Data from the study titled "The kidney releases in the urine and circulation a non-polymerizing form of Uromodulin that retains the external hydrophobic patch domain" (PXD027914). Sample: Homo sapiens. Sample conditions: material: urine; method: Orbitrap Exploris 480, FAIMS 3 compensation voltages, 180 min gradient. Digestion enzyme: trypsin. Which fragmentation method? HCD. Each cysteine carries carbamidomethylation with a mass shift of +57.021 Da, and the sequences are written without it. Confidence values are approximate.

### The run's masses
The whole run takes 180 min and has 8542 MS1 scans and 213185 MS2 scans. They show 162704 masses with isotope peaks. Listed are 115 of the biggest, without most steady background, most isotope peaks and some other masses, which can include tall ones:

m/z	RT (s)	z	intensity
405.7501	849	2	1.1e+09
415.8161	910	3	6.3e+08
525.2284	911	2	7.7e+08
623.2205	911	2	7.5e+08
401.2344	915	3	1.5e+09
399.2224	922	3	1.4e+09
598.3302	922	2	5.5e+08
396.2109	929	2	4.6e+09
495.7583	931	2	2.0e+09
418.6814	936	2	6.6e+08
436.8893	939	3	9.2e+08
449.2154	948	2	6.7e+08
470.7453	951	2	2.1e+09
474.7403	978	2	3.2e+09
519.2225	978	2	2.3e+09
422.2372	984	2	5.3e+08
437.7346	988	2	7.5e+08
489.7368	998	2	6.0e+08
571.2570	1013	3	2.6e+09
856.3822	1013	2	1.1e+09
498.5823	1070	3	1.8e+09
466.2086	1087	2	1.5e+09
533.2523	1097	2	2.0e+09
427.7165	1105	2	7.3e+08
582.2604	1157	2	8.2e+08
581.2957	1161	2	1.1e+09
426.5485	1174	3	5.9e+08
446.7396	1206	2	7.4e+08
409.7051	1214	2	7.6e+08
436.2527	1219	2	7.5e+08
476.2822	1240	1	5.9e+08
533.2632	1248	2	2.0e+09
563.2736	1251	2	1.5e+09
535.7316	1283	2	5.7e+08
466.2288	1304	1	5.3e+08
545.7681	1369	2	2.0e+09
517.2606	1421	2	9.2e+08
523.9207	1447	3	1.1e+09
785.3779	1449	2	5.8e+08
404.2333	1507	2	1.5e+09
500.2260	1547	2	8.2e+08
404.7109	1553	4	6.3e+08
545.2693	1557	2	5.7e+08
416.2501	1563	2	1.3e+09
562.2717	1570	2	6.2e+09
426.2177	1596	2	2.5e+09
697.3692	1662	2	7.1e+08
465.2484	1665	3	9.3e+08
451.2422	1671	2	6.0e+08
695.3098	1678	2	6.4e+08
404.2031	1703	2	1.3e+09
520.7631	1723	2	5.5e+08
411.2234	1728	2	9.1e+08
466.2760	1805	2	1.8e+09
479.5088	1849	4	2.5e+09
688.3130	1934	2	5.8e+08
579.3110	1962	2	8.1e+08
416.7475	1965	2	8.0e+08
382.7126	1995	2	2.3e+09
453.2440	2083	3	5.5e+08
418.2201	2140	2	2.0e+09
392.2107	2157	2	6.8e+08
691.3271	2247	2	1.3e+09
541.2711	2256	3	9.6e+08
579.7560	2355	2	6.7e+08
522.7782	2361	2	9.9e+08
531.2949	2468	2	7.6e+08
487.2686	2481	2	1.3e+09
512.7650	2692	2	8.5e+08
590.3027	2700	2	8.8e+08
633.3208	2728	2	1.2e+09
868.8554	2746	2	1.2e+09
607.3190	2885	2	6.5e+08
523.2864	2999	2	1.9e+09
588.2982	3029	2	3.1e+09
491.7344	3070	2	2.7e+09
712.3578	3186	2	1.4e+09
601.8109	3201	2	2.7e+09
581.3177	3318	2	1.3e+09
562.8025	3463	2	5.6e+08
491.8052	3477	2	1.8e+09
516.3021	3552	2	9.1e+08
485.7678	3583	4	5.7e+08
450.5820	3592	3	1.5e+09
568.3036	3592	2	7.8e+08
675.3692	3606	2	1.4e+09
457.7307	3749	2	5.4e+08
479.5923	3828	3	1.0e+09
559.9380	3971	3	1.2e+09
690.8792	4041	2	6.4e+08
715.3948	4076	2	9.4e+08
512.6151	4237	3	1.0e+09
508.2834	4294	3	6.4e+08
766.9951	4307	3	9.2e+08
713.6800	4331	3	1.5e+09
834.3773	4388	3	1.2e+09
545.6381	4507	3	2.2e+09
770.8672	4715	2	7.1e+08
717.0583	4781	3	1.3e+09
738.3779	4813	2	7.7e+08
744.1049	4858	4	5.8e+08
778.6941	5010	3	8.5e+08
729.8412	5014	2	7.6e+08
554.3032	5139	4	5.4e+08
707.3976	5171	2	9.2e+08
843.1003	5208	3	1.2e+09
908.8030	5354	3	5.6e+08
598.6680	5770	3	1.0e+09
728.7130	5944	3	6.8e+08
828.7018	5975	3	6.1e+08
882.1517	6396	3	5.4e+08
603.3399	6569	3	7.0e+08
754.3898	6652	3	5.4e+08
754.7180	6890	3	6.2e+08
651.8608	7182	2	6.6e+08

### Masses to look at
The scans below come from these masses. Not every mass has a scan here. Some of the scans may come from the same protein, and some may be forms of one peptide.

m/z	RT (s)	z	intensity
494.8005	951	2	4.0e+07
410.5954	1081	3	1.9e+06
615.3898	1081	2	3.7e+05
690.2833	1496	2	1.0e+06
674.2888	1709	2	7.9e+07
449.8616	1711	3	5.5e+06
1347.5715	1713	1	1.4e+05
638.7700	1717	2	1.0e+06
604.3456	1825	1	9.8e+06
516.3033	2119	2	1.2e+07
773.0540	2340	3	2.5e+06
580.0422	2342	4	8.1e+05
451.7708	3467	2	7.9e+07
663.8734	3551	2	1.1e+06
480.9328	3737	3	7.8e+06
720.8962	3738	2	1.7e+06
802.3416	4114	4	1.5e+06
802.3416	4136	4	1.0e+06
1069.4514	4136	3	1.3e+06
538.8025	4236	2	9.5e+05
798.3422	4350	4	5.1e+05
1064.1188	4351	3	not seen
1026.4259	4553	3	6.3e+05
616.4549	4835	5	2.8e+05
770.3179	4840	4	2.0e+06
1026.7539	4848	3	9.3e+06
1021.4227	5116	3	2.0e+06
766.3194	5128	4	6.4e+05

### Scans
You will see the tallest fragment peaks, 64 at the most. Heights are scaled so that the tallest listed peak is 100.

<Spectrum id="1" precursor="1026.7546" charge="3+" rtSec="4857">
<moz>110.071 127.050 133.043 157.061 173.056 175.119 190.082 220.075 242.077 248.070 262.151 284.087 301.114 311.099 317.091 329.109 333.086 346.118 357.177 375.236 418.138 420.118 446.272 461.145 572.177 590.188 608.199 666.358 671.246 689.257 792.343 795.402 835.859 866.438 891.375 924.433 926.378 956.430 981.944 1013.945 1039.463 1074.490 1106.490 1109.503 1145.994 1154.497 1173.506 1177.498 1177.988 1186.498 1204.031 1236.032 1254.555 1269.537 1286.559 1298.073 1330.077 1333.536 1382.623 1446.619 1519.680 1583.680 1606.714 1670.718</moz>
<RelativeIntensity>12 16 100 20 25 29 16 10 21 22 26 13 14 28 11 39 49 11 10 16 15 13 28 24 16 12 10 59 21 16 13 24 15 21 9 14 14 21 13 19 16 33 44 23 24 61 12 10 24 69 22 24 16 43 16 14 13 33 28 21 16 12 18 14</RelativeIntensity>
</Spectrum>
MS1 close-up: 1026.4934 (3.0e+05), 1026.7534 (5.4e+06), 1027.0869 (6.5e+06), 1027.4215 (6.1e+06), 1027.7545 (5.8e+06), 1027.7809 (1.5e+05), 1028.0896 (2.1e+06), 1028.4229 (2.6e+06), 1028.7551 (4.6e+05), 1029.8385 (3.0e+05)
Rank 1: GN[Deamidated]CSSTVCGQDLQSHLCM[Oxidation]CAEGYALSR, 95%
Protein: Pro-epidermal growth factor (EGF, P01133)
Fragment assignments: 110.071: immonium H | 133.043: immonium C(cam) | 173.056: b2 | 175.119: y1 | 220.075: int. CS-28 | 248.070: int. CS | 262.151: y2 | 301.114: int. GQD | 333.086: b3 | 346.118: int. CGQ | 357.177: int. QDL | 375.236: y3 | 418.138: int. CAEG | 420.118: b4 | 446.272: y4 | 461.145: int. CGQD | 590.188: b6-18 | 608.199: b6 | 666.358: y6 | 689.257: b7-18 | 792.343: y13^2+ | 795.402: y7 | 835.859: y14^2+ | 866.438: y8 | 891.375: y15-17^2+ | 924.433: y16-64^2+ | 956.430: y16^2+ | 981.944: y17-64^2+ | 1013.945: y17^2+ | 1074.490: y19-64^2+ | 1106.490: y19^2+ | 1109.503: y10-64 | 1154.497: y20-64^2+ | 1173.506: y10 | 1177.498: y20-18^2+ | 1177.988: y20-17^2+ | 1186.498: y20^2+ | 1204.031: y21-64^2+ | 1236.032: y21^2+ | 1254.555: y22-64^2+ | 1269.537: y11-64 | 1286.559: y22^2+ | 1298.073: y23-64^2+ | 1330.077: y23^2+ | 1333.536: y11 | 1382.623: y12-64 | 1446.619: y12 | 1519.680: y13-64 | 1583.680: y13 | 1606.714: y14-64 | 1670.718: y14

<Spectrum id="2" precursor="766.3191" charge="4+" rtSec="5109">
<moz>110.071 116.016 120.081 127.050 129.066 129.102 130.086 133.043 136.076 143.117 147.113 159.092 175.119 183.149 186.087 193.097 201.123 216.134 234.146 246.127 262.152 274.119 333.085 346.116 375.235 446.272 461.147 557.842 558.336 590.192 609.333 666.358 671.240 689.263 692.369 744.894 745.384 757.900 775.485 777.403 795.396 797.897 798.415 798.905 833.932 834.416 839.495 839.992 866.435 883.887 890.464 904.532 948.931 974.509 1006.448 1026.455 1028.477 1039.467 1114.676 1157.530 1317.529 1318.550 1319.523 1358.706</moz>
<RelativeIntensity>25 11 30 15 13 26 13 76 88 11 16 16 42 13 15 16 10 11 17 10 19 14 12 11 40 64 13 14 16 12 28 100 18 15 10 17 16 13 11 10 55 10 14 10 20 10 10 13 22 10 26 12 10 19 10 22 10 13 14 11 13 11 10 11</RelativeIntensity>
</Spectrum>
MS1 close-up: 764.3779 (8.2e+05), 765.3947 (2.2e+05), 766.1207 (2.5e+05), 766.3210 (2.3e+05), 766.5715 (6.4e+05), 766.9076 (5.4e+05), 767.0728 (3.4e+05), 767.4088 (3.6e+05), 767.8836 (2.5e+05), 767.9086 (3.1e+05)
Against scan 1, this peptide measures about 15.99 Da lighter. Recurring here: that scan's b3, y1, y2, y3, y4, y6, y7 and y8. Moved by the same mass: scan 1's y11 to 1317.529.
Rank 1: GN[Deamidated]CSSTVCGQDLQSHLCMCAEGYALSR, 90%
Protein: Pro-epidermal growth factor (EGF, P01133)
Fragment assignments: 110.071: immonium H | 133.043: immonium C(cam) | 136.076: immonium Y | 175.119: y1 | 186.087: int. GQ | 201.123: int. TV | 246.127: int. LC-28 | 262.152: y2 | 274.119: int. LC | 333.085: b3 | 346.116: int. CGQ | 375.235: y3 | 446.272: y4 | 461.147: int. CGQD | 590.192: b6-18 | 609.333: y5 | 666.358: y6 | 689.263: b7-18 | 795.396: y7 | 866.435: y8 | 1026.455: y9 | 1317.529: y11

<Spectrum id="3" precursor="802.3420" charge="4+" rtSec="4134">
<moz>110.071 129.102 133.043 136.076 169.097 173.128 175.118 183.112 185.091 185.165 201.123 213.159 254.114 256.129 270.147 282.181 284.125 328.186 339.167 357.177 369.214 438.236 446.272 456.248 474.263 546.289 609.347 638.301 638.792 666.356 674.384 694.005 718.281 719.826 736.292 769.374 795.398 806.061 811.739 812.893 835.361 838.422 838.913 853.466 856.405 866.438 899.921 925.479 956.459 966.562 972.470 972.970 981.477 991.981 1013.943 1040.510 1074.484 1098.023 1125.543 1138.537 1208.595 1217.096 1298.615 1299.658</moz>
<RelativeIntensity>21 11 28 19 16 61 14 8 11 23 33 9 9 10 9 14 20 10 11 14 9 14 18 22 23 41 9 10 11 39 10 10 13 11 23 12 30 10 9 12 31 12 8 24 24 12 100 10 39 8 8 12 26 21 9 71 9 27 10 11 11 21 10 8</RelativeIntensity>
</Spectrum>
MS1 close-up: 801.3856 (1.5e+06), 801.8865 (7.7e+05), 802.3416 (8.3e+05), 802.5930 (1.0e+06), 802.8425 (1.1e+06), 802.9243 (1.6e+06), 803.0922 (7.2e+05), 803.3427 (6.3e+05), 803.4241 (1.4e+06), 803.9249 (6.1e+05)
Against scan 1, this peptide measures about 128.10 Da heavier. The peaks in common include that scan's y1, y4, y6, y7, y8 and y17^2+. Shifted by that mass: that scan's b6 to 736.292 (b7 here).
Rank 1: KGN[Deamidated]CSSTVCGQDLQSHLCM[Oxidation]CAEGYALSR, 85%
Protein: Pro-epidermal growth factor (EGF, P01133)
Fragment assignments: 110.071: immonium H | 133.043: immonium C(cam) | 136.076: immonium Y | 169.097: b2-17 | 175.118: y1 | 284.125: b3-17 | 357.177: int. QDL | 446.272: y4 | 666.356: y6 | 718.281: b7-18 | 736.292: b7 | 795.398: y7 | 835.361: b8 | 866.438: y8 | 1013.943: y17^2+

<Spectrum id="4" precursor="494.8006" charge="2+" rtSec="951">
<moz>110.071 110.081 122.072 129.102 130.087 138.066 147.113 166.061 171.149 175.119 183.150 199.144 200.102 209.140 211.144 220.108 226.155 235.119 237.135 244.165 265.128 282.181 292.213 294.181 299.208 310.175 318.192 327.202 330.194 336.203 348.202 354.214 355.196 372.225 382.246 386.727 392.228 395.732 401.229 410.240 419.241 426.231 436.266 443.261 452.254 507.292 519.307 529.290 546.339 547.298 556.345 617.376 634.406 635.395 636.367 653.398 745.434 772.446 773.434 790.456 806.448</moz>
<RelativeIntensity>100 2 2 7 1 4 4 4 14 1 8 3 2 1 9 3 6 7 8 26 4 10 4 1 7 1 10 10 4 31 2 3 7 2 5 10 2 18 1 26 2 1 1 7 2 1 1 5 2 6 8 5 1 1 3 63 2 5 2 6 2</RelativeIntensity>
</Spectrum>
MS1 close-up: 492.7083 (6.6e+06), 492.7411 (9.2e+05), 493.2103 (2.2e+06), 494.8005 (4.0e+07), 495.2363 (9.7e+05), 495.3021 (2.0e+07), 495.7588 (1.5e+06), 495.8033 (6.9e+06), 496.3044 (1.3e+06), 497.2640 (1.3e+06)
Rank 1: VVHPLAQPK, 99%
Protein: Pro-epidermal growth factor (EGF, P01133)
Fragment assignments: 110.071: immonium H | 129.102: y1-18 | 130.087: y1-17 | 147.113: y1 | 171.149: a2 | 183.150: int. PL-28 | 199.144: b2 | 200.102: int. AQ | 209.140: int. VH-28 | 211.144: int. PL | 226.155: y2-18 | 235.119: int. HP | 237.135: int. VH | 244.165: y2 | 282.181: int. PLA | 318.192: b3-18 | 327.202: y6^2+ | 336.203: b3 | 348.202: int. HPL | 354.214: y3-18 | 355.196: y3-17 | 372.225: y3 | 395.732: y7^2+ | 410.240: int. PLAQ | 419.241: int. HPLA | 426.231: y4-17 | 443.261: y4 | 507.292: int. PLAQP | 546.339: b5 | 556.345: y5 | 617.376: b6 | 636.367: y6-17 | 653.398: y6 | 745.434: b7 | 773.434: y7-17 | 790.456: y7

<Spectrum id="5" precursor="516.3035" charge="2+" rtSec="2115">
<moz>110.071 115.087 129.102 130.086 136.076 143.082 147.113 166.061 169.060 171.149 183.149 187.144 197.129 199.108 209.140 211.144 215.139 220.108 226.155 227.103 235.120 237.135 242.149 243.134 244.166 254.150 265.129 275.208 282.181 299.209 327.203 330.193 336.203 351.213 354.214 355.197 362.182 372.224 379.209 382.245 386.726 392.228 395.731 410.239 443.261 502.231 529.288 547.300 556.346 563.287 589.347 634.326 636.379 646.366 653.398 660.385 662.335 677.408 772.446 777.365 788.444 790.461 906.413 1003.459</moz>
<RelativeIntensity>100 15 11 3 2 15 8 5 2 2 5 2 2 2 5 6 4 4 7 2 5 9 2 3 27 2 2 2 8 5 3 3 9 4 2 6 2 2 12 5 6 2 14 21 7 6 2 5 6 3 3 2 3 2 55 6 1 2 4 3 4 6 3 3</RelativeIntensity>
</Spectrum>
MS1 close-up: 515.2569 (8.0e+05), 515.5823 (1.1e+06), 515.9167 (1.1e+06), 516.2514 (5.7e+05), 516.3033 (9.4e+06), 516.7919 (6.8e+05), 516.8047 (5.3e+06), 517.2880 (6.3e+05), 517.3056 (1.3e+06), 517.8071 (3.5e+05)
Relative to scan 4, the neutral mass is about 43.01 Da heavier. The peaks in common include scan 4's y2, y3, y4, y5, y6, y6^2+, y7 and y7^2+. Moved by the same mass: scan 4's b2 to 242.149, b3 to 379.209, b5 to 589.347, b6 to 660.385, b7 to 788.444.
Rank 1: [Carbamyl]-VVHPLAQPK, 85%
Protein: Pro-epidermal growth factor (EGF, P01133)
Fragment assignments: 110.071: immonium H | 115.087: a1 | 129.102: y1-18 | 130.086: y1-17 | 143.082: b1 | 147.113: y1 | 183.149: int. PL-28 | 209.140: int. VH-28 | 211.144: int. PL | 226.155: y2-18 | 235.120: int. HP | 237.135: int. VH | 242.149: b2 | 244.166: y2 | 282.181: int. PLA | 327.203: y6^2+ | 351.213: a3 | 354.214: y3-18 | 355.197: y3-17 | 372.224: y3 | 379.209: b3 | 395.731: y7^2+ | 410.239: int. PLAQ | 443.261: y4 | 556.346: y5 | 589.347: b5 | 653.398: y6 | 660.385: b6 | 788.444: b7 | 790.461: y7

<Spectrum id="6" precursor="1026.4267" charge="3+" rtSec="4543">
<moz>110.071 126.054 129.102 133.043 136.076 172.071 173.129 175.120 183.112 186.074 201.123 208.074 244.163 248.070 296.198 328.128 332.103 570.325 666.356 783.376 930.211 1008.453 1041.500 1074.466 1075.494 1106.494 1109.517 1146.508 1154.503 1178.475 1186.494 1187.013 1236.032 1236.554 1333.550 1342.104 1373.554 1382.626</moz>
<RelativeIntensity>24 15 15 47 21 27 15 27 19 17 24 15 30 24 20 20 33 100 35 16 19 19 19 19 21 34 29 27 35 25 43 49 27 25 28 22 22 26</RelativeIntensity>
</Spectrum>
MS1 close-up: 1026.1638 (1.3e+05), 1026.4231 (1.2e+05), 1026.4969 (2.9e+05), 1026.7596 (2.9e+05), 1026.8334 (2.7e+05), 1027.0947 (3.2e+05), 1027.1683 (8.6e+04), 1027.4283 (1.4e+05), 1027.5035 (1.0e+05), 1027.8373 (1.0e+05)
Relative to scan 1, this peptide measures about 0.98 Da lighter. Recurring here: that scan's y1, y6, y11, y19^2+, y20^2+ and y21^2+. Moved by the same mass: scan 1's b2 to 172.071, b3 to 332.103.
Rank 1: GNCSSTVCGQDLQSHLCM[Oxidation]CAEGYALSR, 90%
Protein: Pro-epidermal growth factor (EGF, P01133)
Fragment assignments: 110.071: immonium H | 133.043: immonium C(cam) | 136.076: immonium Y | 172.071: b2 | 175.120: y1 | 332.103: b3 | 666.356: y6 | 1008.453: y9-18 | 1106.494: y19^2+ | 1154.503: y20-64^2+ | 1186.494: y20^2+ | 1236.032: y21^2+ | 1333.550: y11 | 1382.626: y12-64

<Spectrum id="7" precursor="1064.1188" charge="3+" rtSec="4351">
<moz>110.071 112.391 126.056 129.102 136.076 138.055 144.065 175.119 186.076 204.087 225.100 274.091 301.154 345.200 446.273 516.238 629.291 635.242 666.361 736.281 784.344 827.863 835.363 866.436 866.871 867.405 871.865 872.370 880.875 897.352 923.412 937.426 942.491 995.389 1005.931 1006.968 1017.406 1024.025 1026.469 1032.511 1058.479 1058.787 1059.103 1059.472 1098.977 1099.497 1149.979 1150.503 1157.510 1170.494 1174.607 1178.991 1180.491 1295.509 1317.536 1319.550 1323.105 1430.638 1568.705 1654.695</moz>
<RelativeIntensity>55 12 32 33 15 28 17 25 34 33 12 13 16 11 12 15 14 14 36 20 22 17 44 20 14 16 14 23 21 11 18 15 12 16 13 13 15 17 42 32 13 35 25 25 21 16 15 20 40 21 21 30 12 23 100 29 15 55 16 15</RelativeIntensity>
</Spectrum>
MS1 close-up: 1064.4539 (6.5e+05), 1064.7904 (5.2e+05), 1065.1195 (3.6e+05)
Compared with scan 3, the neutral mass is about 16.00 Da lighter. Shared peaks include scan 3's b7, b8, y1, y4, y6 and y8. Moved by the same mass, divided by the ion's charge: that scan's y17^2+ to 1005.931.
Rank 1: KGN[Deamidated]CSSTVCGQDLQSHLCMCAEGYALSR, 90%
Protein: Pro-epidermal growth factor (EGF, P01133)
Fragment assignments: 110.071: immonium H | 136.076: immonium Y | 175.119: y1 | 225.100: int. SH | 301.154: b3 | 446.273: y4 | 635.242: b6 | 666.361: y6 | 736.281: b7 | 784.344: y13^2+ | 827.863: y14^2+ | 835.363: b8 | 866.436: y8 | 871.865: b16-18^2+ | 872.370: b16-17^2+ | 880.875: b16^2+ | 937.426: b17^2+ | 995.389: b9 | 1005.931: y17^2+ | 1026.469: y9 | 1157.510: y10 | 1180.491: b11 | 1295.509: b12 | 1317.536: y11 | 1430.638: y12 | 1654.695: y14

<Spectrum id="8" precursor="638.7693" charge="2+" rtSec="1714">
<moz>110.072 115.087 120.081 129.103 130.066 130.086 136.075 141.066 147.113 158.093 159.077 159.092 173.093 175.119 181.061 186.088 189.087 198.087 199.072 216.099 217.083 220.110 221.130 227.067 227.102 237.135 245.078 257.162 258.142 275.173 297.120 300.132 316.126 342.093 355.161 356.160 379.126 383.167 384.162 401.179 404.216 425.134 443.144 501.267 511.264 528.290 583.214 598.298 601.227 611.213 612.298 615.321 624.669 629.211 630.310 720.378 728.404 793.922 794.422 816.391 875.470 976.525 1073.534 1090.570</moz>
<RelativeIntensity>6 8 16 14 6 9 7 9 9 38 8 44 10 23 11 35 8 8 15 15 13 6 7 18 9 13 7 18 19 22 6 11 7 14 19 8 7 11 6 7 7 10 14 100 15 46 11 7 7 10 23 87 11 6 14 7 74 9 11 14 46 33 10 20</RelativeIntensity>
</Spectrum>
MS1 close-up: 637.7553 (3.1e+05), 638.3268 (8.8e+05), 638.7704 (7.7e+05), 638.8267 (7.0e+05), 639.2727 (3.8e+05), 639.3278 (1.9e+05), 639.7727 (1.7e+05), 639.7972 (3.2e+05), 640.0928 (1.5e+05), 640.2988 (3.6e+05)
Rank 1: EDDTWEPEQK, 99%
Protein: Pro-epidermal growth factor (EGF, P01133)
Fragment assignments: 129.103: y1-18 | 130.086: y1-17 | 147.113: y1 | 159.092: immonium W | 217.083: a2 | 227.067: b2-18 | 245.078: b2 | 257.162: y2-18 | 258.142: y2-17 | 275.173: y2 | 342.093: b3-18 | 355.161: int. PEQ | 404.216: y3 | 443.144: b4-18 | 501.267: y4 | 612.298: y5-18 | 630.310: y5 | 816.391: y6

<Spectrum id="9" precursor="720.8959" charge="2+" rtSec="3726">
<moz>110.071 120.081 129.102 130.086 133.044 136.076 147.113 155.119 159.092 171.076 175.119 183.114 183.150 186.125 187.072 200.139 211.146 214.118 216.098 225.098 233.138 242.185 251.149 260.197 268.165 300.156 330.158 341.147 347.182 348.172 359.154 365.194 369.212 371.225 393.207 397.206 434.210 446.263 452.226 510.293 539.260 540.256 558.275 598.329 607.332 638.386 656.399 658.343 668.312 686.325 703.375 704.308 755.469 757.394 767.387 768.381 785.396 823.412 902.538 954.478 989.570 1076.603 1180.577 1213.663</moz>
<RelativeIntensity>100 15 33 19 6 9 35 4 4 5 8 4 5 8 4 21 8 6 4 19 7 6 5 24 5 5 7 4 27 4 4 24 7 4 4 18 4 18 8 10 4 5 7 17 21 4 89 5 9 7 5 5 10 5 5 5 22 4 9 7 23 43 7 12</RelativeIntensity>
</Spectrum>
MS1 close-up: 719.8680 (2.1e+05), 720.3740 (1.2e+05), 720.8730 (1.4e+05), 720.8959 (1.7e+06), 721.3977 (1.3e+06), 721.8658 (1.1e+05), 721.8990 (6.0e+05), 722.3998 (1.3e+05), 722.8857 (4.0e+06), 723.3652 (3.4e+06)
Rank 1: NLHSSFVPLGELK, 99%
Protein: Pro-epidermal growth factor (EGF, P01133)
Fragment assignments: 110.071: immonium H | 120.081: immonium F | 129.102: y1-18 | 130.086: y1-17 | 147.113: y1 | 183.150: int. PL-28 | 187.072: int. GE | 200.139: a2 | 211.146: int. PL | 225.098: int. HS | 242.185: y2-18 | 251.149: int. LH | 260.197: y2 | 268.165: int. PLG | 300.156: int. LGE | 347.182: b3-18 | 348.172: b3-17 | 365.194: b3 | 397.206: int. PLGE | 446.263: y4 | 452.226: b4 | 510.293: int. PLGEL | 539.260: b5 | 598.329: y11-18^2+ | 607.332: y11^2+ | 638.386: y6-18 | 656.399: y6 | 668.312: b6-18 | 686.325: b6 | 755.469: y7 | 767.387: b7-18 | 785.396: b7 | 902.538: y8 | 989.570: y9 | 1076.603: y10 | 1213.663: y11

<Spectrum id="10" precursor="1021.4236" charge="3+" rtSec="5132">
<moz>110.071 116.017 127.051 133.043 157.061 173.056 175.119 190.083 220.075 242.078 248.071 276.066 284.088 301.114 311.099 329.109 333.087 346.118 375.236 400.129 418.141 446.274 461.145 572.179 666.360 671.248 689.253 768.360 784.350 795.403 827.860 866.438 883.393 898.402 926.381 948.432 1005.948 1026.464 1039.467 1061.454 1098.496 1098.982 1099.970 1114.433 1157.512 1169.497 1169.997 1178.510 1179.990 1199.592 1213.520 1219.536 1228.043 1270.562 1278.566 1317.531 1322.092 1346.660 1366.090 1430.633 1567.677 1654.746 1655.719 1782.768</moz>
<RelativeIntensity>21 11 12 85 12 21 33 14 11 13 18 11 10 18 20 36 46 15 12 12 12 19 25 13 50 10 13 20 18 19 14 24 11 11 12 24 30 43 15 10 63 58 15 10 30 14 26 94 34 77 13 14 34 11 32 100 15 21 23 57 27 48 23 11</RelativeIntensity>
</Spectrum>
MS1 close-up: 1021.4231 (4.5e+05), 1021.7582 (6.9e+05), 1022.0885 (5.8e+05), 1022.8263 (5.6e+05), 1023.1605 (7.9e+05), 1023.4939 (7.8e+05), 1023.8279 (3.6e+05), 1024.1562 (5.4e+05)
Same neutral mass as scan 2, at another charge and at about the same time. Shared peaks include scan 2's y1, y3, y4, y6, y7, y8, y9 and y11.
Rank 1: GN[Deamidated]CSSTVCGQDLQSHLCMCAEGYALSR, 95%
Protein: Pro-epidermal growth factor (EGF, P01133)
Fragment assignments: 110.071: immonium H | 133.043: immonium C(cam) | 173.056: b2 | 175.119: y1 | 220.075: int. CS-28 | 248.071: int. CS | 276.066: int. N[Deamidated]C | 301.114: int. GQD | 333.087: b3 | 346.118: int. CGQ | 375.236: y3 | 418.141: int. CAEG | 446.274: y4 | 461.145: int. CGQD | 666.360: y6 | 689.253: b7-18 | 784.350: y13^2+ | 795.403: y7 | 827.860: y14^2+ | 866.438: y8 | 883.393: y15-17^2+ | 948.432: y16^2+ | 1005.948: y17^2+ | 1026.464: y9 | 1061.454: y18-17^2+ | 1098.496: y19^2+ | 1157.512: y10 | 1169.497: y20-18^2+ | 1169.997: y20-17^2+ | 1178.510: y20^2+ | 1219.536: y21-17^2+ | 1228.043: y21^2+ | 1278.566: y22^2+ | 1317.531: y11 | 1322.092: y23^2+ | 1430.633: y12 | 1567.677: y13 | 1654.746: y14 | 1782.768: y15

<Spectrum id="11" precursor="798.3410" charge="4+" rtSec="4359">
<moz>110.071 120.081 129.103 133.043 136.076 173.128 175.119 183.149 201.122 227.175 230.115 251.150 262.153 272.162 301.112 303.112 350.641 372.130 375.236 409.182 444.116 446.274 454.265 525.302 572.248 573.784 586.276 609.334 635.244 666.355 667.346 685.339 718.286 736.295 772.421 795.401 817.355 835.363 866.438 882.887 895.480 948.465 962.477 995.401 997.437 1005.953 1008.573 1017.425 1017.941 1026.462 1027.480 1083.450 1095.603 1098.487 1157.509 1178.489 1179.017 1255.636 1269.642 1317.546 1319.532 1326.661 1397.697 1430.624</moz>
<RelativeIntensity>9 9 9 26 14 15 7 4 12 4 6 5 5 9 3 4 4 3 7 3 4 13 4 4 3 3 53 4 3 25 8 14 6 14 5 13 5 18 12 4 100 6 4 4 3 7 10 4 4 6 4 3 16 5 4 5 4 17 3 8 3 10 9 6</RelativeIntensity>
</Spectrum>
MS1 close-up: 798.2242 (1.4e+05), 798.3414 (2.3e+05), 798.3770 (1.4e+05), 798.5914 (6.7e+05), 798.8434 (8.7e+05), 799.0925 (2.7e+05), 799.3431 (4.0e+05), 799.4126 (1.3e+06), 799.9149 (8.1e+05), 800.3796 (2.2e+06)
Same neutral mass as scan 7, in a different charge state and at about the same time. Shared peaks include that scan's y4, y6, y8, y9, y10, y11, y12 and y17^2+.
Rank 1: KGN[Deamidated]CSSTVCGQDLQSHLCMCAEGYALSR, 95%
Protein: Pro-epidermal growth factor (EGF, P01133)
Fragment assignments: 110.071: immonium H | 133.043: immonium C(cam) | 136.076: immonium Y | 175.119: y1 | 262.153: y2 | 272.162: int. ALS | 301.112: int. GQD | 375.236: y3 | 409.182: b8-18^2+ | 446.274: y4 | 609.334: y5 | 635.244: b6 | 666.355: y6 | 718.286: b7-18 | 736.295: b7 | 795.401: y7 | 817.355: b8-18 | 835.363: b8 | 866.438: y8 | 882.887: y15-18^2+ | 995.401: b9 | 997.437: y17-17^2+ | 1005.953: y17^2+ | 1017.425: b18^2+ | 1026.462: y9 | 1098.487: y19^2+ | 1157.509: y10 | 1178.489: y20^2+ | 1317.546: y11 | 1430.624: y12

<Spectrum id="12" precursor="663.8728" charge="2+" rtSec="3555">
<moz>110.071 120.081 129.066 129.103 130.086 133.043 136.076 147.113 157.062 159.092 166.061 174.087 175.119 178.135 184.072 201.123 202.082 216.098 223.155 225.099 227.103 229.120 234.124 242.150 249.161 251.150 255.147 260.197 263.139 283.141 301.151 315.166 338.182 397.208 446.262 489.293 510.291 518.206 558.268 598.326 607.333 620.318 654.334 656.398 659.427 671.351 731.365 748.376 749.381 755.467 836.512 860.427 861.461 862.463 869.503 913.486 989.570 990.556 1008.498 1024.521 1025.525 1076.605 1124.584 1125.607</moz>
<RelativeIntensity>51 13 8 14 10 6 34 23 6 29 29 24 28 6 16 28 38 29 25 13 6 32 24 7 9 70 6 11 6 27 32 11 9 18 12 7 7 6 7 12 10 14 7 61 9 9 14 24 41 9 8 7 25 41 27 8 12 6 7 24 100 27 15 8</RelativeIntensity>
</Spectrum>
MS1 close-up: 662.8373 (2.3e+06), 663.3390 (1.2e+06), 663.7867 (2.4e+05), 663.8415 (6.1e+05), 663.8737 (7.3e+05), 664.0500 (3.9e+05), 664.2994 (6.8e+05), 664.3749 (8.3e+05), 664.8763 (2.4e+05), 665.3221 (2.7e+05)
Relative to scan 9, this peptide measures about 114.05 Da lighter. Recurring here: that scan's y1, y2, y4, y6, y7, y9, y10 and y11^2+. Moved by the same mass: scan 9's b3 to 251.150 (b2 here), b4 to 338.182 (b3 here), b7 to 671.351 (b6 here).
Rank 1: LHSSFVPLGELK, 99%
Protein: Pro-epidermal growth factor (EGF, P01133)
Fragment assignments: 110.071: immonium H | 120.081: immonium F | 129.103: y1-18 | 130.086: y1-17 | 147.113: y1 | 223.155: a2 | 251.150: b2 | 260.197: y2 | 338.182: b3 | 397.208: int. PLGE | 446.262: y4 | 510.291: int. PLGEL | 598.326: y11-18^2+ | 607.333: y11^2+ | 656.398: y6 | 671.351: b6 | 755.467: y7 | 989.570: y9 | 1076.605: y10

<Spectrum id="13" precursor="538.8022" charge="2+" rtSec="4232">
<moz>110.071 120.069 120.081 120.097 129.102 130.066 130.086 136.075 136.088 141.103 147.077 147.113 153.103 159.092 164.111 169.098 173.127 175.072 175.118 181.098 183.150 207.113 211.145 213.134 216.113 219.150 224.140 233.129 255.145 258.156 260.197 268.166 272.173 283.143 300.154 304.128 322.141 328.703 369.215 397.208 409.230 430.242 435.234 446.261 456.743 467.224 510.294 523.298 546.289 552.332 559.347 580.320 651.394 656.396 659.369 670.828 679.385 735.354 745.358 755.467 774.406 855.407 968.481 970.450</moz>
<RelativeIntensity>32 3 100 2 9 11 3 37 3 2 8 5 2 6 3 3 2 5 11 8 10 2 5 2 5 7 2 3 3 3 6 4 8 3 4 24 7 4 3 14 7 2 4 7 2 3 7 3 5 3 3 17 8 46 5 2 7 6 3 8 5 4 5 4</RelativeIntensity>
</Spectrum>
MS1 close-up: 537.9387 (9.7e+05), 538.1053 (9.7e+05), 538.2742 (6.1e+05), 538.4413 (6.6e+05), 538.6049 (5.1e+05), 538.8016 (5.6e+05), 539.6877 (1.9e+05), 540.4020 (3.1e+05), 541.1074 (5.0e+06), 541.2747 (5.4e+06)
Relative to scan 12, this peptide measures about 250.14 Da lighter. Recurring here: scan 12's y1, y2, y4, y6 and y7.
Rank 1: SSFVPLGELK, 99%
Protein: Pro-epidermal growth factor (EGF, P01133)
Fragment assignments: 120.081: immonium F | 129.102: y1-18 | 130.086: y1-17 | 147.077: a2 | 147.113: y1 | 175.072: b2 | 183.150: int. PL-28 | 211.145: int. PL | 260.197: y2 | 268.166: int. PLG | 300.154: int. LGE | 304.128: b3-18 | 322.141: b3 | 328.703: y6^2+ | 397.208: int. PLGE | 446.261: y4 | 510.294: int. PLGEL | 559.347: y5 | 656.396: y6 | 755.467: y7

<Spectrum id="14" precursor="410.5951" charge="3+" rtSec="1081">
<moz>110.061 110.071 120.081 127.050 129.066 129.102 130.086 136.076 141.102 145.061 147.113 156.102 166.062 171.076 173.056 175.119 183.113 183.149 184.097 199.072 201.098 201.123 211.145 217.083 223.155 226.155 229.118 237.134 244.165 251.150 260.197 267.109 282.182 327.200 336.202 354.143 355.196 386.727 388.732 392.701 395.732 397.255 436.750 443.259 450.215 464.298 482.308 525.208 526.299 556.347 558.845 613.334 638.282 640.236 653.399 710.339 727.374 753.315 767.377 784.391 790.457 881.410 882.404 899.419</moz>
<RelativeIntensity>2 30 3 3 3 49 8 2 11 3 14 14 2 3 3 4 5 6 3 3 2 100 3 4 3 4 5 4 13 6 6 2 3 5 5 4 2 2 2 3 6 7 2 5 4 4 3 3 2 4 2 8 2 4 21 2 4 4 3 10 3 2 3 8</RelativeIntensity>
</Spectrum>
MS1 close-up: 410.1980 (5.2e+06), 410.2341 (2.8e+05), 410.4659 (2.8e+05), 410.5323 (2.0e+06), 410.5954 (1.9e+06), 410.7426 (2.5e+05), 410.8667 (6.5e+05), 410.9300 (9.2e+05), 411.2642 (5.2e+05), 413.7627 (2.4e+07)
Compared with scan 4, the neutral mass is about 241.18 Da heavier. The peaks in common include that scan's y1, y2, y4, y5, y6, y6^2+, y7 and y7^2+.
Rank 1: LKVVHPLAQPK, 99%
Protein: Pro-epidermal growth factor (EGF, P01133)
Fragment assignments: 110.071: immonium H | 129.102: y1-18 | 130.086: y1-17 | 147.113: y1 | 226.155: y2-18 | 244.165: y2 | 282.182: int. PLA | 327.200: y6^2+ | 336.202: int. VVH | 355.196: y3-17 | 395.732: y7^2+ | 436.750: y8-17^2+ | 443.259: y4 | 464.298: int. KVVH | 556.347: y5 | 558.845: y10^2+ | 653.399: y6 | 790.457: y7

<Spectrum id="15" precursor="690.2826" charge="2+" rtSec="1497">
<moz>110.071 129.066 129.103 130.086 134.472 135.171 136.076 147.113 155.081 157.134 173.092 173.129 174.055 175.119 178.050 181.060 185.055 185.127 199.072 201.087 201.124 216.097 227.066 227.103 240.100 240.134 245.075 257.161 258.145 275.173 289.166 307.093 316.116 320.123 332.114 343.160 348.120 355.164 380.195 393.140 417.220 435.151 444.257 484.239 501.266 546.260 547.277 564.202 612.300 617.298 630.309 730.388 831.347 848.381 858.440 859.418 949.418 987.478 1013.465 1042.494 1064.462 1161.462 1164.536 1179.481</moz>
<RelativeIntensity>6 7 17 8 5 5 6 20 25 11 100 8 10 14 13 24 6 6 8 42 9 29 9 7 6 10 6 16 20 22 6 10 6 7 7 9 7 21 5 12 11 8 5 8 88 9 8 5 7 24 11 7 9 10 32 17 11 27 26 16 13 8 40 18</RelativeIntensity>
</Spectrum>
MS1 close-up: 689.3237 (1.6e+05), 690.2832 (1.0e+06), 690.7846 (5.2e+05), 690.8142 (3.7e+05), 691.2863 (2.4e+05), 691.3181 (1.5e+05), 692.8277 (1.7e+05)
Relative to scan 8, the neutral mass is about 103.03 Da heavier. Recurring here: scan 8's y1, y2, y4 and y5.
Rank 1: AEDDTW[Dioxidation]EPEQK, 90%
Protein: Pro-epidermal growth factor (EGF, P01133)
Fragment assignments: 129.103: y1-18 | 130.086: y1-17 | 147.113: y1 | 173.092: a2 | 201.087: b2 | 227.066: int. ED-18 | 227.103: int. EP | 245.075: int. ED | 257.161: y2-18 | 258.145: y2-17 | 275.173: y2 | 316.116: b3 | 320.123: int. TW[Dioxidation] | 348.120: int. W[Dioxidation]E | 355.164: int. PEQ | 435.151: int. DTW[Dioxidation] | 484.239: y4-17 | 501.266: y4 | 612.300: y5-18 | 630.309: y5 | 831.347: y6-17 | 848.381: y6 | 949.418: y7 | 1064.462: y8 | 1161.462: y9-18 | 1179.481: y9

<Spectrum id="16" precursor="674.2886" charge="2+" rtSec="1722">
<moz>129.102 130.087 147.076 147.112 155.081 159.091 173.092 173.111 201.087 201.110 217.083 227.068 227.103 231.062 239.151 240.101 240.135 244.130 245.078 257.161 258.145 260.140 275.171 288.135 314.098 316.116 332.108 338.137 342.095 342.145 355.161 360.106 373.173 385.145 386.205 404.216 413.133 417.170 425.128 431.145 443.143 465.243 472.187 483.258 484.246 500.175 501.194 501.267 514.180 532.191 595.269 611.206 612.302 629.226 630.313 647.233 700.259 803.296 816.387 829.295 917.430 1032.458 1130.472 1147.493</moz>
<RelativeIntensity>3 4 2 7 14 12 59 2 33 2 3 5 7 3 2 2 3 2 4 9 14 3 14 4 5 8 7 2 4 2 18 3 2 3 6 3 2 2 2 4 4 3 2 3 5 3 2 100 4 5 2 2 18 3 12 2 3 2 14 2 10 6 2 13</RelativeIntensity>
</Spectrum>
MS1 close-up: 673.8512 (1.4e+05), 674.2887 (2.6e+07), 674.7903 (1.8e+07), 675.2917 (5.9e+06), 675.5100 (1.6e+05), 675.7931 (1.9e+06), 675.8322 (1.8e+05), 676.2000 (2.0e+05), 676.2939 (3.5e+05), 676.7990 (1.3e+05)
Compared with scan 15, the neutral mass is about 31.99 Da lighter. The peaks in common include scan 15's b2, b3, y1, y2, y4 and y5. Shifted by that mass: scan 15's y6 to 816.387, y7 to 917.430, y8 to 1032.458, y9 to 1147.493.
Rank 1: AEDDTWEPEQK, 99%
Protein: Pro-epidermal growth factor (EGF, P01133)
Fragment assignments: 129.102: y1-18 | 130.087: y1-17 | 147.112: y1 | 159.091: immonium W | 173.092: a2 | 201.087: b2 | 217.083: int. DT | 227.068: int. ED-18 | 227.103: int. EP | 231.062: int. DD | 245.078: int. ED | 257.161: y2-18 | 258.145: y2-17 | 260.140: int. TW-28 | 275.171: y2 | 288.135: int. TW | 314.098: int. DDT-18 | 316.116: b3 | 332.108: int. DDT | 342.095: int. EDD-18 | 355.161: int. PEQ | 360.106: int. EDD | 386.205: y3-18 | 404.216: y3 | 413.133: b4-18 | 431.145: b4 | 483.258: y4-18 | 484.246: y4-17 | 501.267: y4 | 514.180: b5-18 | 532.191: b5 | 612.302: y5-18 | 630.313: y5 | 700.259: b6-18 | 816.387: y6 | 829.295: b7-18 | 917.430: y7 | 1032.458: y8 | 1130.472: y9-17 | 1147.493: y9

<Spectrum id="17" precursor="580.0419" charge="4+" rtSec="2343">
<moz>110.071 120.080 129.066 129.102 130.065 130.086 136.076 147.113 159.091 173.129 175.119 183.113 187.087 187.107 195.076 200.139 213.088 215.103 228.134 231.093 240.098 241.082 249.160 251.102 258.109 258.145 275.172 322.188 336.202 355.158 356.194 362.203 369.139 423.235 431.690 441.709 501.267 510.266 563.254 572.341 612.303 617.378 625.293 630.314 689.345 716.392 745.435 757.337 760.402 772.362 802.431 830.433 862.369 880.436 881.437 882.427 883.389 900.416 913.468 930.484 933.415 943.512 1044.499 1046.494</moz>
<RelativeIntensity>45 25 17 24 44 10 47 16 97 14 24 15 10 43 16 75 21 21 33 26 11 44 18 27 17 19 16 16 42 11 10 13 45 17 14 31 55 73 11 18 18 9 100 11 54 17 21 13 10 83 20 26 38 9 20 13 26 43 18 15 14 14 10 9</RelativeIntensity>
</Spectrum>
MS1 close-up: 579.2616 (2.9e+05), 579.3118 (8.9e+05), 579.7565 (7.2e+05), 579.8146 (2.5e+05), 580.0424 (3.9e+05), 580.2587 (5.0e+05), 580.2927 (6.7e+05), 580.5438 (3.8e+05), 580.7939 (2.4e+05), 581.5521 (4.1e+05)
Relative to scan 16, the neutral mass is about 969.58 Da heavier. Shared peaks include scan 16's y1, y2, y4 and y5.
Rank 1: VVHPLAQPKAEDDTWEPEQK, 90%
Protein: Pro-epidermal growth factor (EGF, P01133)
Fragment assignments: 110.071: immonium H | 129.102: y1-18 | 130.086: y1-17 | 147.113: y1 | 159.091: immonium W | 258.145: y2-17 | 275.172: y2 | 336.202: b3 | 501.267: y4 | 612.303: y5-18 | 617.378: b6 | 630.314: y5 | 745.435: b7 | 900.416: y7-17

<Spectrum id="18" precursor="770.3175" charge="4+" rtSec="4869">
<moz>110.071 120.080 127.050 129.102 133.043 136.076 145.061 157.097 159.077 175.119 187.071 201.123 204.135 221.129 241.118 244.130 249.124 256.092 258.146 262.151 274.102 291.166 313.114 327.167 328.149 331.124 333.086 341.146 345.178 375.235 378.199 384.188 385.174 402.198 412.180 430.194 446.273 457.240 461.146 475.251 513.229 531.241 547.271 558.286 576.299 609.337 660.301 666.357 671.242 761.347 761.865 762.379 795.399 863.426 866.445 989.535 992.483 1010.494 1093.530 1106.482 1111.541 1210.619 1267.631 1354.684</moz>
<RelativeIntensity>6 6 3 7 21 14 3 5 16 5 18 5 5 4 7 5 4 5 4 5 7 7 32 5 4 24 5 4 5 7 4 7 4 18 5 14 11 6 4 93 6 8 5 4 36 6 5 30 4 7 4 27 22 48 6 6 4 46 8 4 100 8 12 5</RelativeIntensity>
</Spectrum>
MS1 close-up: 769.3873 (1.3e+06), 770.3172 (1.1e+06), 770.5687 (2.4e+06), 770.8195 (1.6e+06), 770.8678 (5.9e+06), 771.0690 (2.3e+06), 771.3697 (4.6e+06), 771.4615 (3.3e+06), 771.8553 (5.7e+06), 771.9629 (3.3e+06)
Same neutral mass as scan 1, in a different charge state and at about the same time. The peaks in common include that scan's y1, y2, y3, y4, y6, y7, y8 and y19^2+.
Rank 1: GN[Deamidated]CSSTVCGQDLQSHLCM[Oxidation]CAEGYALSR, 90%
Protein: Pro-epidermal growth factor (EGF, P01133)
Fragment assignments: 110.071: immonium H | 133.043: immonium C(cam) | 136.076: immonium Y | 145.061: a2 | 175.119: y1 | 262.151: y2 | 333.086: b3 | 375.235: y3 | 446.273: y4 | 609.337: y5 | 666.357: y6 | 795.399: y7 | 866.445: y8 | 1106.482: y19^2+

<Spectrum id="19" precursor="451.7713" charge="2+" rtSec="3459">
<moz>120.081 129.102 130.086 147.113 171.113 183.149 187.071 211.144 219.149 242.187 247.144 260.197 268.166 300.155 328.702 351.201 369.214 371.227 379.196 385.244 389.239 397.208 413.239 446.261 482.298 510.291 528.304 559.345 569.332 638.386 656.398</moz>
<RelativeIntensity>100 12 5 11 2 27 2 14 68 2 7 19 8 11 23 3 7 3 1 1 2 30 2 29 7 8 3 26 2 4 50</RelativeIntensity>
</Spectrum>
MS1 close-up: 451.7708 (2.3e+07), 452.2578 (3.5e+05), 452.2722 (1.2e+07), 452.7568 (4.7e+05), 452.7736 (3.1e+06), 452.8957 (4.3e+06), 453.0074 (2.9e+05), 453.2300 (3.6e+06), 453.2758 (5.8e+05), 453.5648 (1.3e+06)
Relative to scan 13, the neutral mass is about 174.06 Da lighter. Shared peaks include that scan's y1, y2, y4, y5, y6 and y6^2+.
Rank 1: FVPLGELK, 99%
Protein: Pro-epidermal growth factor (EGF, P01133)
Fragment assignments: 120.081: immonium F | 129.102: y1-18 | 130.086: y1-17 | 147.113: y1 | 171.113: int. LG | 183.149: int. PL-28 | 187.071: int. GE | 211.144: int. PL | 219.149: a2 | 242.187: y2-18 | 247.144: b2 | 260.197: y2 | 268.166: int. PLG | 300.155: int. LGE | 328.702: y6^2+ | 371.227: y3-18 | 389.239: y3 | 397.208: int. PLGE | 413.239: int. LGEL | 446.261: y4 | 510.291: int. PLGEL | 559.345: y5 | 638.386: y6-18 | 656.398: y6

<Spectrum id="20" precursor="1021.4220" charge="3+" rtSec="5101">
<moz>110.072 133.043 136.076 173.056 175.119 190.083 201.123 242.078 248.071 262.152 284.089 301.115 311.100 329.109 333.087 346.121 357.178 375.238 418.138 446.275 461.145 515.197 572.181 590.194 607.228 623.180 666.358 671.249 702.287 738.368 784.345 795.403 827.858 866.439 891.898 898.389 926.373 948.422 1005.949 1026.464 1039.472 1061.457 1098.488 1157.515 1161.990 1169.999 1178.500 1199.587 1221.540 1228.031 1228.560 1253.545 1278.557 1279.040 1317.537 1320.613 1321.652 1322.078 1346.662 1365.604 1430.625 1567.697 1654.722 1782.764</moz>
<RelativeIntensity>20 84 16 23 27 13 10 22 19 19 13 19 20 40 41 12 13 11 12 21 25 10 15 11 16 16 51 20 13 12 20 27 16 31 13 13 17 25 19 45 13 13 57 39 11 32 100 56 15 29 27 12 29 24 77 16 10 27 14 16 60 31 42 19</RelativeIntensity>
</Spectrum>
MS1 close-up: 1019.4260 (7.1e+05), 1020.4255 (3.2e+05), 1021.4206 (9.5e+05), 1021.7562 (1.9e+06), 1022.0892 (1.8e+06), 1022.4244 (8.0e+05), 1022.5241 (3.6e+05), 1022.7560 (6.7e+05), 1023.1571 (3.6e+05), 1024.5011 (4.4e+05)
The same neutral mass as scan 2, at another charge and at about the same time. Recurring here: that scan's y2, y3, y4, y6, y7, y8, y9 and y11.
Rank 1: GN[Deamidated]CSSTVCGQDLQSHLCMCAEGYALSR, 90%
Protein: Pro-epidermal growth factor (EGF, P01133)
Fragment assignments: 110.072: immonium H | 133.043: immonium C(cam) | 136.076: immonium Y | 173.056: b2 | 175.119: y1 | 201.123: int. TV | 248.071: int. CS | 262.152: y2 | 301.115: int. GQD | 333.087: b3 | 346.121: int. CGQ | 357.178: int. QDL | 375.238: y3 | 418.138: int. CAEG | 446.275: y4 | 461.145: int. CGQD | 590.194: b6-18 | 666.358: y6 | 784.345: y13^2+ | 795.403: y7 | 827.858: y14^2+ | 866.439: y8 | 891.898: y15^2+ | 948.422: y16^2+ | 1005.949: y17^2+ | 1026.464: y9 | 1061.457: y18-17^2+ | 1098.488: y19^2+ | 1157.515: y10 | 1169.999: y20-17^2+ | 1178.500: y20^2+ | 1228.031: y21^2+ | 1278.557: y22^2+ | 1317.537: y11 | 1322.078: y23^2+ | 1365.604: y24^2+ | 1430.625: y12 | 1567.697: y13 | 1654.722: y14 | 1782.764: y15

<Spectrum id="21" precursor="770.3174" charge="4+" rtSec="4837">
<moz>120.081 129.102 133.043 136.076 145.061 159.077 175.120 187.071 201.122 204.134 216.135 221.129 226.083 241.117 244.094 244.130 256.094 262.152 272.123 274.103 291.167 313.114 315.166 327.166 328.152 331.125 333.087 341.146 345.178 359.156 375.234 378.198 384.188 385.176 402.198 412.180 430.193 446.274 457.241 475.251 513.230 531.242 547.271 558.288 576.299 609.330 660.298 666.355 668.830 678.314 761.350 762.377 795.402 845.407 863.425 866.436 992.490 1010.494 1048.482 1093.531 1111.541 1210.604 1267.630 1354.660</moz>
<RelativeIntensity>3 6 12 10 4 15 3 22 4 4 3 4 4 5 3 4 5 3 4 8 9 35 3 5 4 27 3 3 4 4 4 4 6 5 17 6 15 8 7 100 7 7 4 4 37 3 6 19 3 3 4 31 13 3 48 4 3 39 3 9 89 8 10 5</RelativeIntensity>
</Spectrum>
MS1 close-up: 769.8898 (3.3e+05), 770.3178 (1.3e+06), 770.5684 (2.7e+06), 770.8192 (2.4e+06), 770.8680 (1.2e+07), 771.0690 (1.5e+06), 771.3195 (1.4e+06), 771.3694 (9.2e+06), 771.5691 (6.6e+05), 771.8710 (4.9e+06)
Same precursor as scan 18. Shared peaks include that scan's y1, y2, y3, y4, y5, y6, y7 and y8.
Rank 1: GN[Deamidated]CSSTVCGQDLQSHLCM[Oxidation]CAEGYALSR, 85%
Protein: Pro-epidermal growth factor (EGF, P01133)
Fragment assignments: 133.043: immonium C(cam) | 136.076: immonium Y | 145.061: a2 | 175.120: y1 | 262.152: y2 | 333.087: b3 | 375.234: y3 | 446.274: y4 | 609.330: y5 | 666.355: y6 | 795.402: y7 | 866.436: y8

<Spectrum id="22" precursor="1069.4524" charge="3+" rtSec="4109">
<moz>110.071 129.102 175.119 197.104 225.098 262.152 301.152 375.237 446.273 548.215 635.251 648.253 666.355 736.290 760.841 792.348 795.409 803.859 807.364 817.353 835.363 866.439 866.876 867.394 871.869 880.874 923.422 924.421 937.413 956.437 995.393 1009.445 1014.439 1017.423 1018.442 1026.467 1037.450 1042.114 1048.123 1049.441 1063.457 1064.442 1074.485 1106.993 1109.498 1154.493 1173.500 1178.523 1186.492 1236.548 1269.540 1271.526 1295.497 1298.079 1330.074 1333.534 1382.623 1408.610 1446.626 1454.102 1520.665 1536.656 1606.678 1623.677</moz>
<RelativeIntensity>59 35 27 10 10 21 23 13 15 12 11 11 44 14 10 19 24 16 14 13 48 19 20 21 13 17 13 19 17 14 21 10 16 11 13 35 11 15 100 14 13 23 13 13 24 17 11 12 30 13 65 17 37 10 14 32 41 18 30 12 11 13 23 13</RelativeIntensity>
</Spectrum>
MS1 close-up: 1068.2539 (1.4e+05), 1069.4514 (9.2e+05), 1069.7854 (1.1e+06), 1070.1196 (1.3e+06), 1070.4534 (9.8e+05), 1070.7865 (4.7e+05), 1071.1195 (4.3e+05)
The same neutral mass as scan 3, in a different charge state and at about the same time. The peaks in common include scan 3's b7, b8, y1, y4, y6, y7 and y8.
Rank 1: KGN[Deamidated]CSSTVCGQDLQSHLCM[Oxidation]CAEGYALSR, 95%
Protein: Pro-epidermal growth factor (EGF, P01133)
Fragment assignments: 110.071: immonium H | 175.119: y1 | 197.104: int. SH-28 | 225.098: int. SH | 262.152: y2 | 301.152: b3 | 375.237: y3 | 446.273: y4 | 548.215: b5 | 635.251: b6 | 648.253: b12^2+ | 666.355: y6 | 736.290: b7 | 792.348: y13^2+ | 795.409: y7 | 807.364: a8 | 817.353: b8-18 | 835.363: b8 | 866.439: y8 | 871.869: b16-18^2+ | 880.874: b16^2+ | 937.413: b17^2+ | 956.437: y16^2+ | 995.393: b9 | 1009.445: y9-17 | 1017.423: b18^2+ | 1026.467: y9 | 1048.123: p-64^3+ | 1063.457: p-18^3+ | 1173.500: y10 | 1186.492: y20^2+ | 1269.540: y11-64 | 1295.497: b12 | 1298.079: y23-64^2+ | 1330.074: y23^2+ | 1333.534: y11 | 1382.623: y12-64 | 1446.626: y12 | 1536.656: b14 | 1623.677: b15

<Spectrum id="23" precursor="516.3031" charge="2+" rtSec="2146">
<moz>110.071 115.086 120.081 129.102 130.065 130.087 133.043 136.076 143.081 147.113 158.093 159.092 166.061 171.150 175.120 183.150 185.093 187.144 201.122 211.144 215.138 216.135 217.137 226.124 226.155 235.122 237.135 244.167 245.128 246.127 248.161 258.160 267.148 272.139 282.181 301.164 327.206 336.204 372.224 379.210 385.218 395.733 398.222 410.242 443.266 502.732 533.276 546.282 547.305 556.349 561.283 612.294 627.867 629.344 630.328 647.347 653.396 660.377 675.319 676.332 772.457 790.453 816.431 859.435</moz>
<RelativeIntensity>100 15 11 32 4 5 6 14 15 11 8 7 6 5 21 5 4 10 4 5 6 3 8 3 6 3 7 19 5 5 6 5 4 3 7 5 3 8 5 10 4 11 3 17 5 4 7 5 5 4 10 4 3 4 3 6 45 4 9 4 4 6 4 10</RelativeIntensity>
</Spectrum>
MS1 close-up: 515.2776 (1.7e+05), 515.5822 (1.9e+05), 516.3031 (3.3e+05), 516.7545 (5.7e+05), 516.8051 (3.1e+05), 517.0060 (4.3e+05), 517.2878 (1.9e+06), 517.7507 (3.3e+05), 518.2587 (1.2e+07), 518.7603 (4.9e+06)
The same precursor as scan 5. Shared peaks include scan 5's y2, y3, y4, y5, y6, y6^2+, y7 and y7^2+.
Rank 1: [Carbamyl]-VVHPLAQPK, 90%
Protein: Pro-epidermal growth factor (EGF, P01133)
Fragment assignments: 110.071: immonium H | 115.086: a1 | 129.102: y1-18 | 130.087: y1-17 | 143.081: b1 | 147.113: y1 | 183.150: int. PL-28 | 211.144: int. PL | 226.155: y2-18 | 235.122: int. HP | 237.135: int. VH | 244.167: y2 | 282.181: int. PLA | 327.206: y6^2+ | 372.224: y3 | 379.210: b3 | 395.733: y7^2+ | 410.242: int. PLAQ | 443.266: y4 | 556.349: y5 | 653.396: y6 | 660.377: b6 | 790.453: y7

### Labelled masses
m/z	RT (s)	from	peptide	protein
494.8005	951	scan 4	VVHPLAQPK	EGF
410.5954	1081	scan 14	LKVVHPLAQPK	EGF
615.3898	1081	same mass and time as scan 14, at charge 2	LKVVHPLAQPK	EGF
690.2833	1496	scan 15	AEDDTW[Dioxidation]EPEQK	EGF
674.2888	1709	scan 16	AEDDTWEPEQK	EGF
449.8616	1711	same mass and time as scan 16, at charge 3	AEDDTWEPEQK	EGF
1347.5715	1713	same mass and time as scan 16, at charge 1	AEDDTWEPEQK	EGF
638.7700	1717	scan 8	EDDTWEPEQK	EGF
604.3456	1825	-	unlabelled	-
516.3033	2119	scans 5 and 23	[Carbamyl]-VVHPLAQPK	EGF
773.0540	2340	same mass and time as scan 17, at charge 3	VVHPLAQPKAEDDTWEPEQK	EGF
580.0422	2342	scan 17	VVHPLAQPKAEDDTWEPEQK	EGF
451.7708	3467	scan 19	FVPLGELK	EGF
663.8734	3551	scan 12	LHSSFVPLGELK	EGF
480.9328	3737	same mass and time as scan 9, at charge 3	NLHSSFVPLGELK	EGF
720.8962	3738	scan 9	NLHSSFVPLGELK	EGF
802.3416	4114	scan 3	KGN[Deamidated]CSSTVCGQDLQSHLCM[Oxidation]CAEGYALSR	EGF
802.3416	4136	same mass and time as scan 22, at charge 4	KGN[Deamidated]CSSTVCGQDLQSHLCM[Oxidation]CAEGYALSR	EGF
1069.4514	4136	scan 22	KGN[Deamidated]CSSTVCGQDLQSHLCM[Oxidation]CAEGYALSR	EGF
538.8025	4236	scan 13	SSFVPLGELK	EGF
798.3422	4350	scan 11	KGN[Deamidated]CSSTVCGQDLQSHLCMCAEGYALSR	EGF
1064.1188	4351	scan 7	KGN[Deamidated]CSSTVCGQDLQSHLCMCAEGYALSR	EGF
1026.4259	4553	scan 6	GNCSSTVCGQDLQSHLCM[Oxidation]CAEGYALSR	EGF
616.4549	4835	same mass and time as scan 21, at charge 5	GN[Deamidated]CSSTVCGQDLQSHLCM[Oxidation]CAEGYALSR	EGF
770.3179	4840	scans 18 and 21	GN[Deamidated]CSSTVCGQDLQSHLCM[Oxidation]CAEGYALSR	EGF
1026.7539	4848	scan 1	GN[Deamidated]CSSTVCGQDLQSHLCM[Oxidation]CAEGYALSR	EGF
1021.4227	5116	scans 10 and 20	GN[Deamidated]CSSTVCGQDLQSHLCMCAEGYALSR	EGF
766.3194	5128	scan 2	GN[Deamidated]CSSTVCGQDLQSHLCMCAEGYALSR	EGF

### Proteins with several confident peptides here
- Scans 1, 2, 3, 4, 5, 6, 7, 8, 9, 10, 11, 12, 13, 14, 15, 16, 17, 18, 19, 20, 21, 22 and 23: 11 peptides of Pro-epidermal growth factor (EGF, P01133). These scans cover residues 284-316 and 322-349 of its 1207 residues.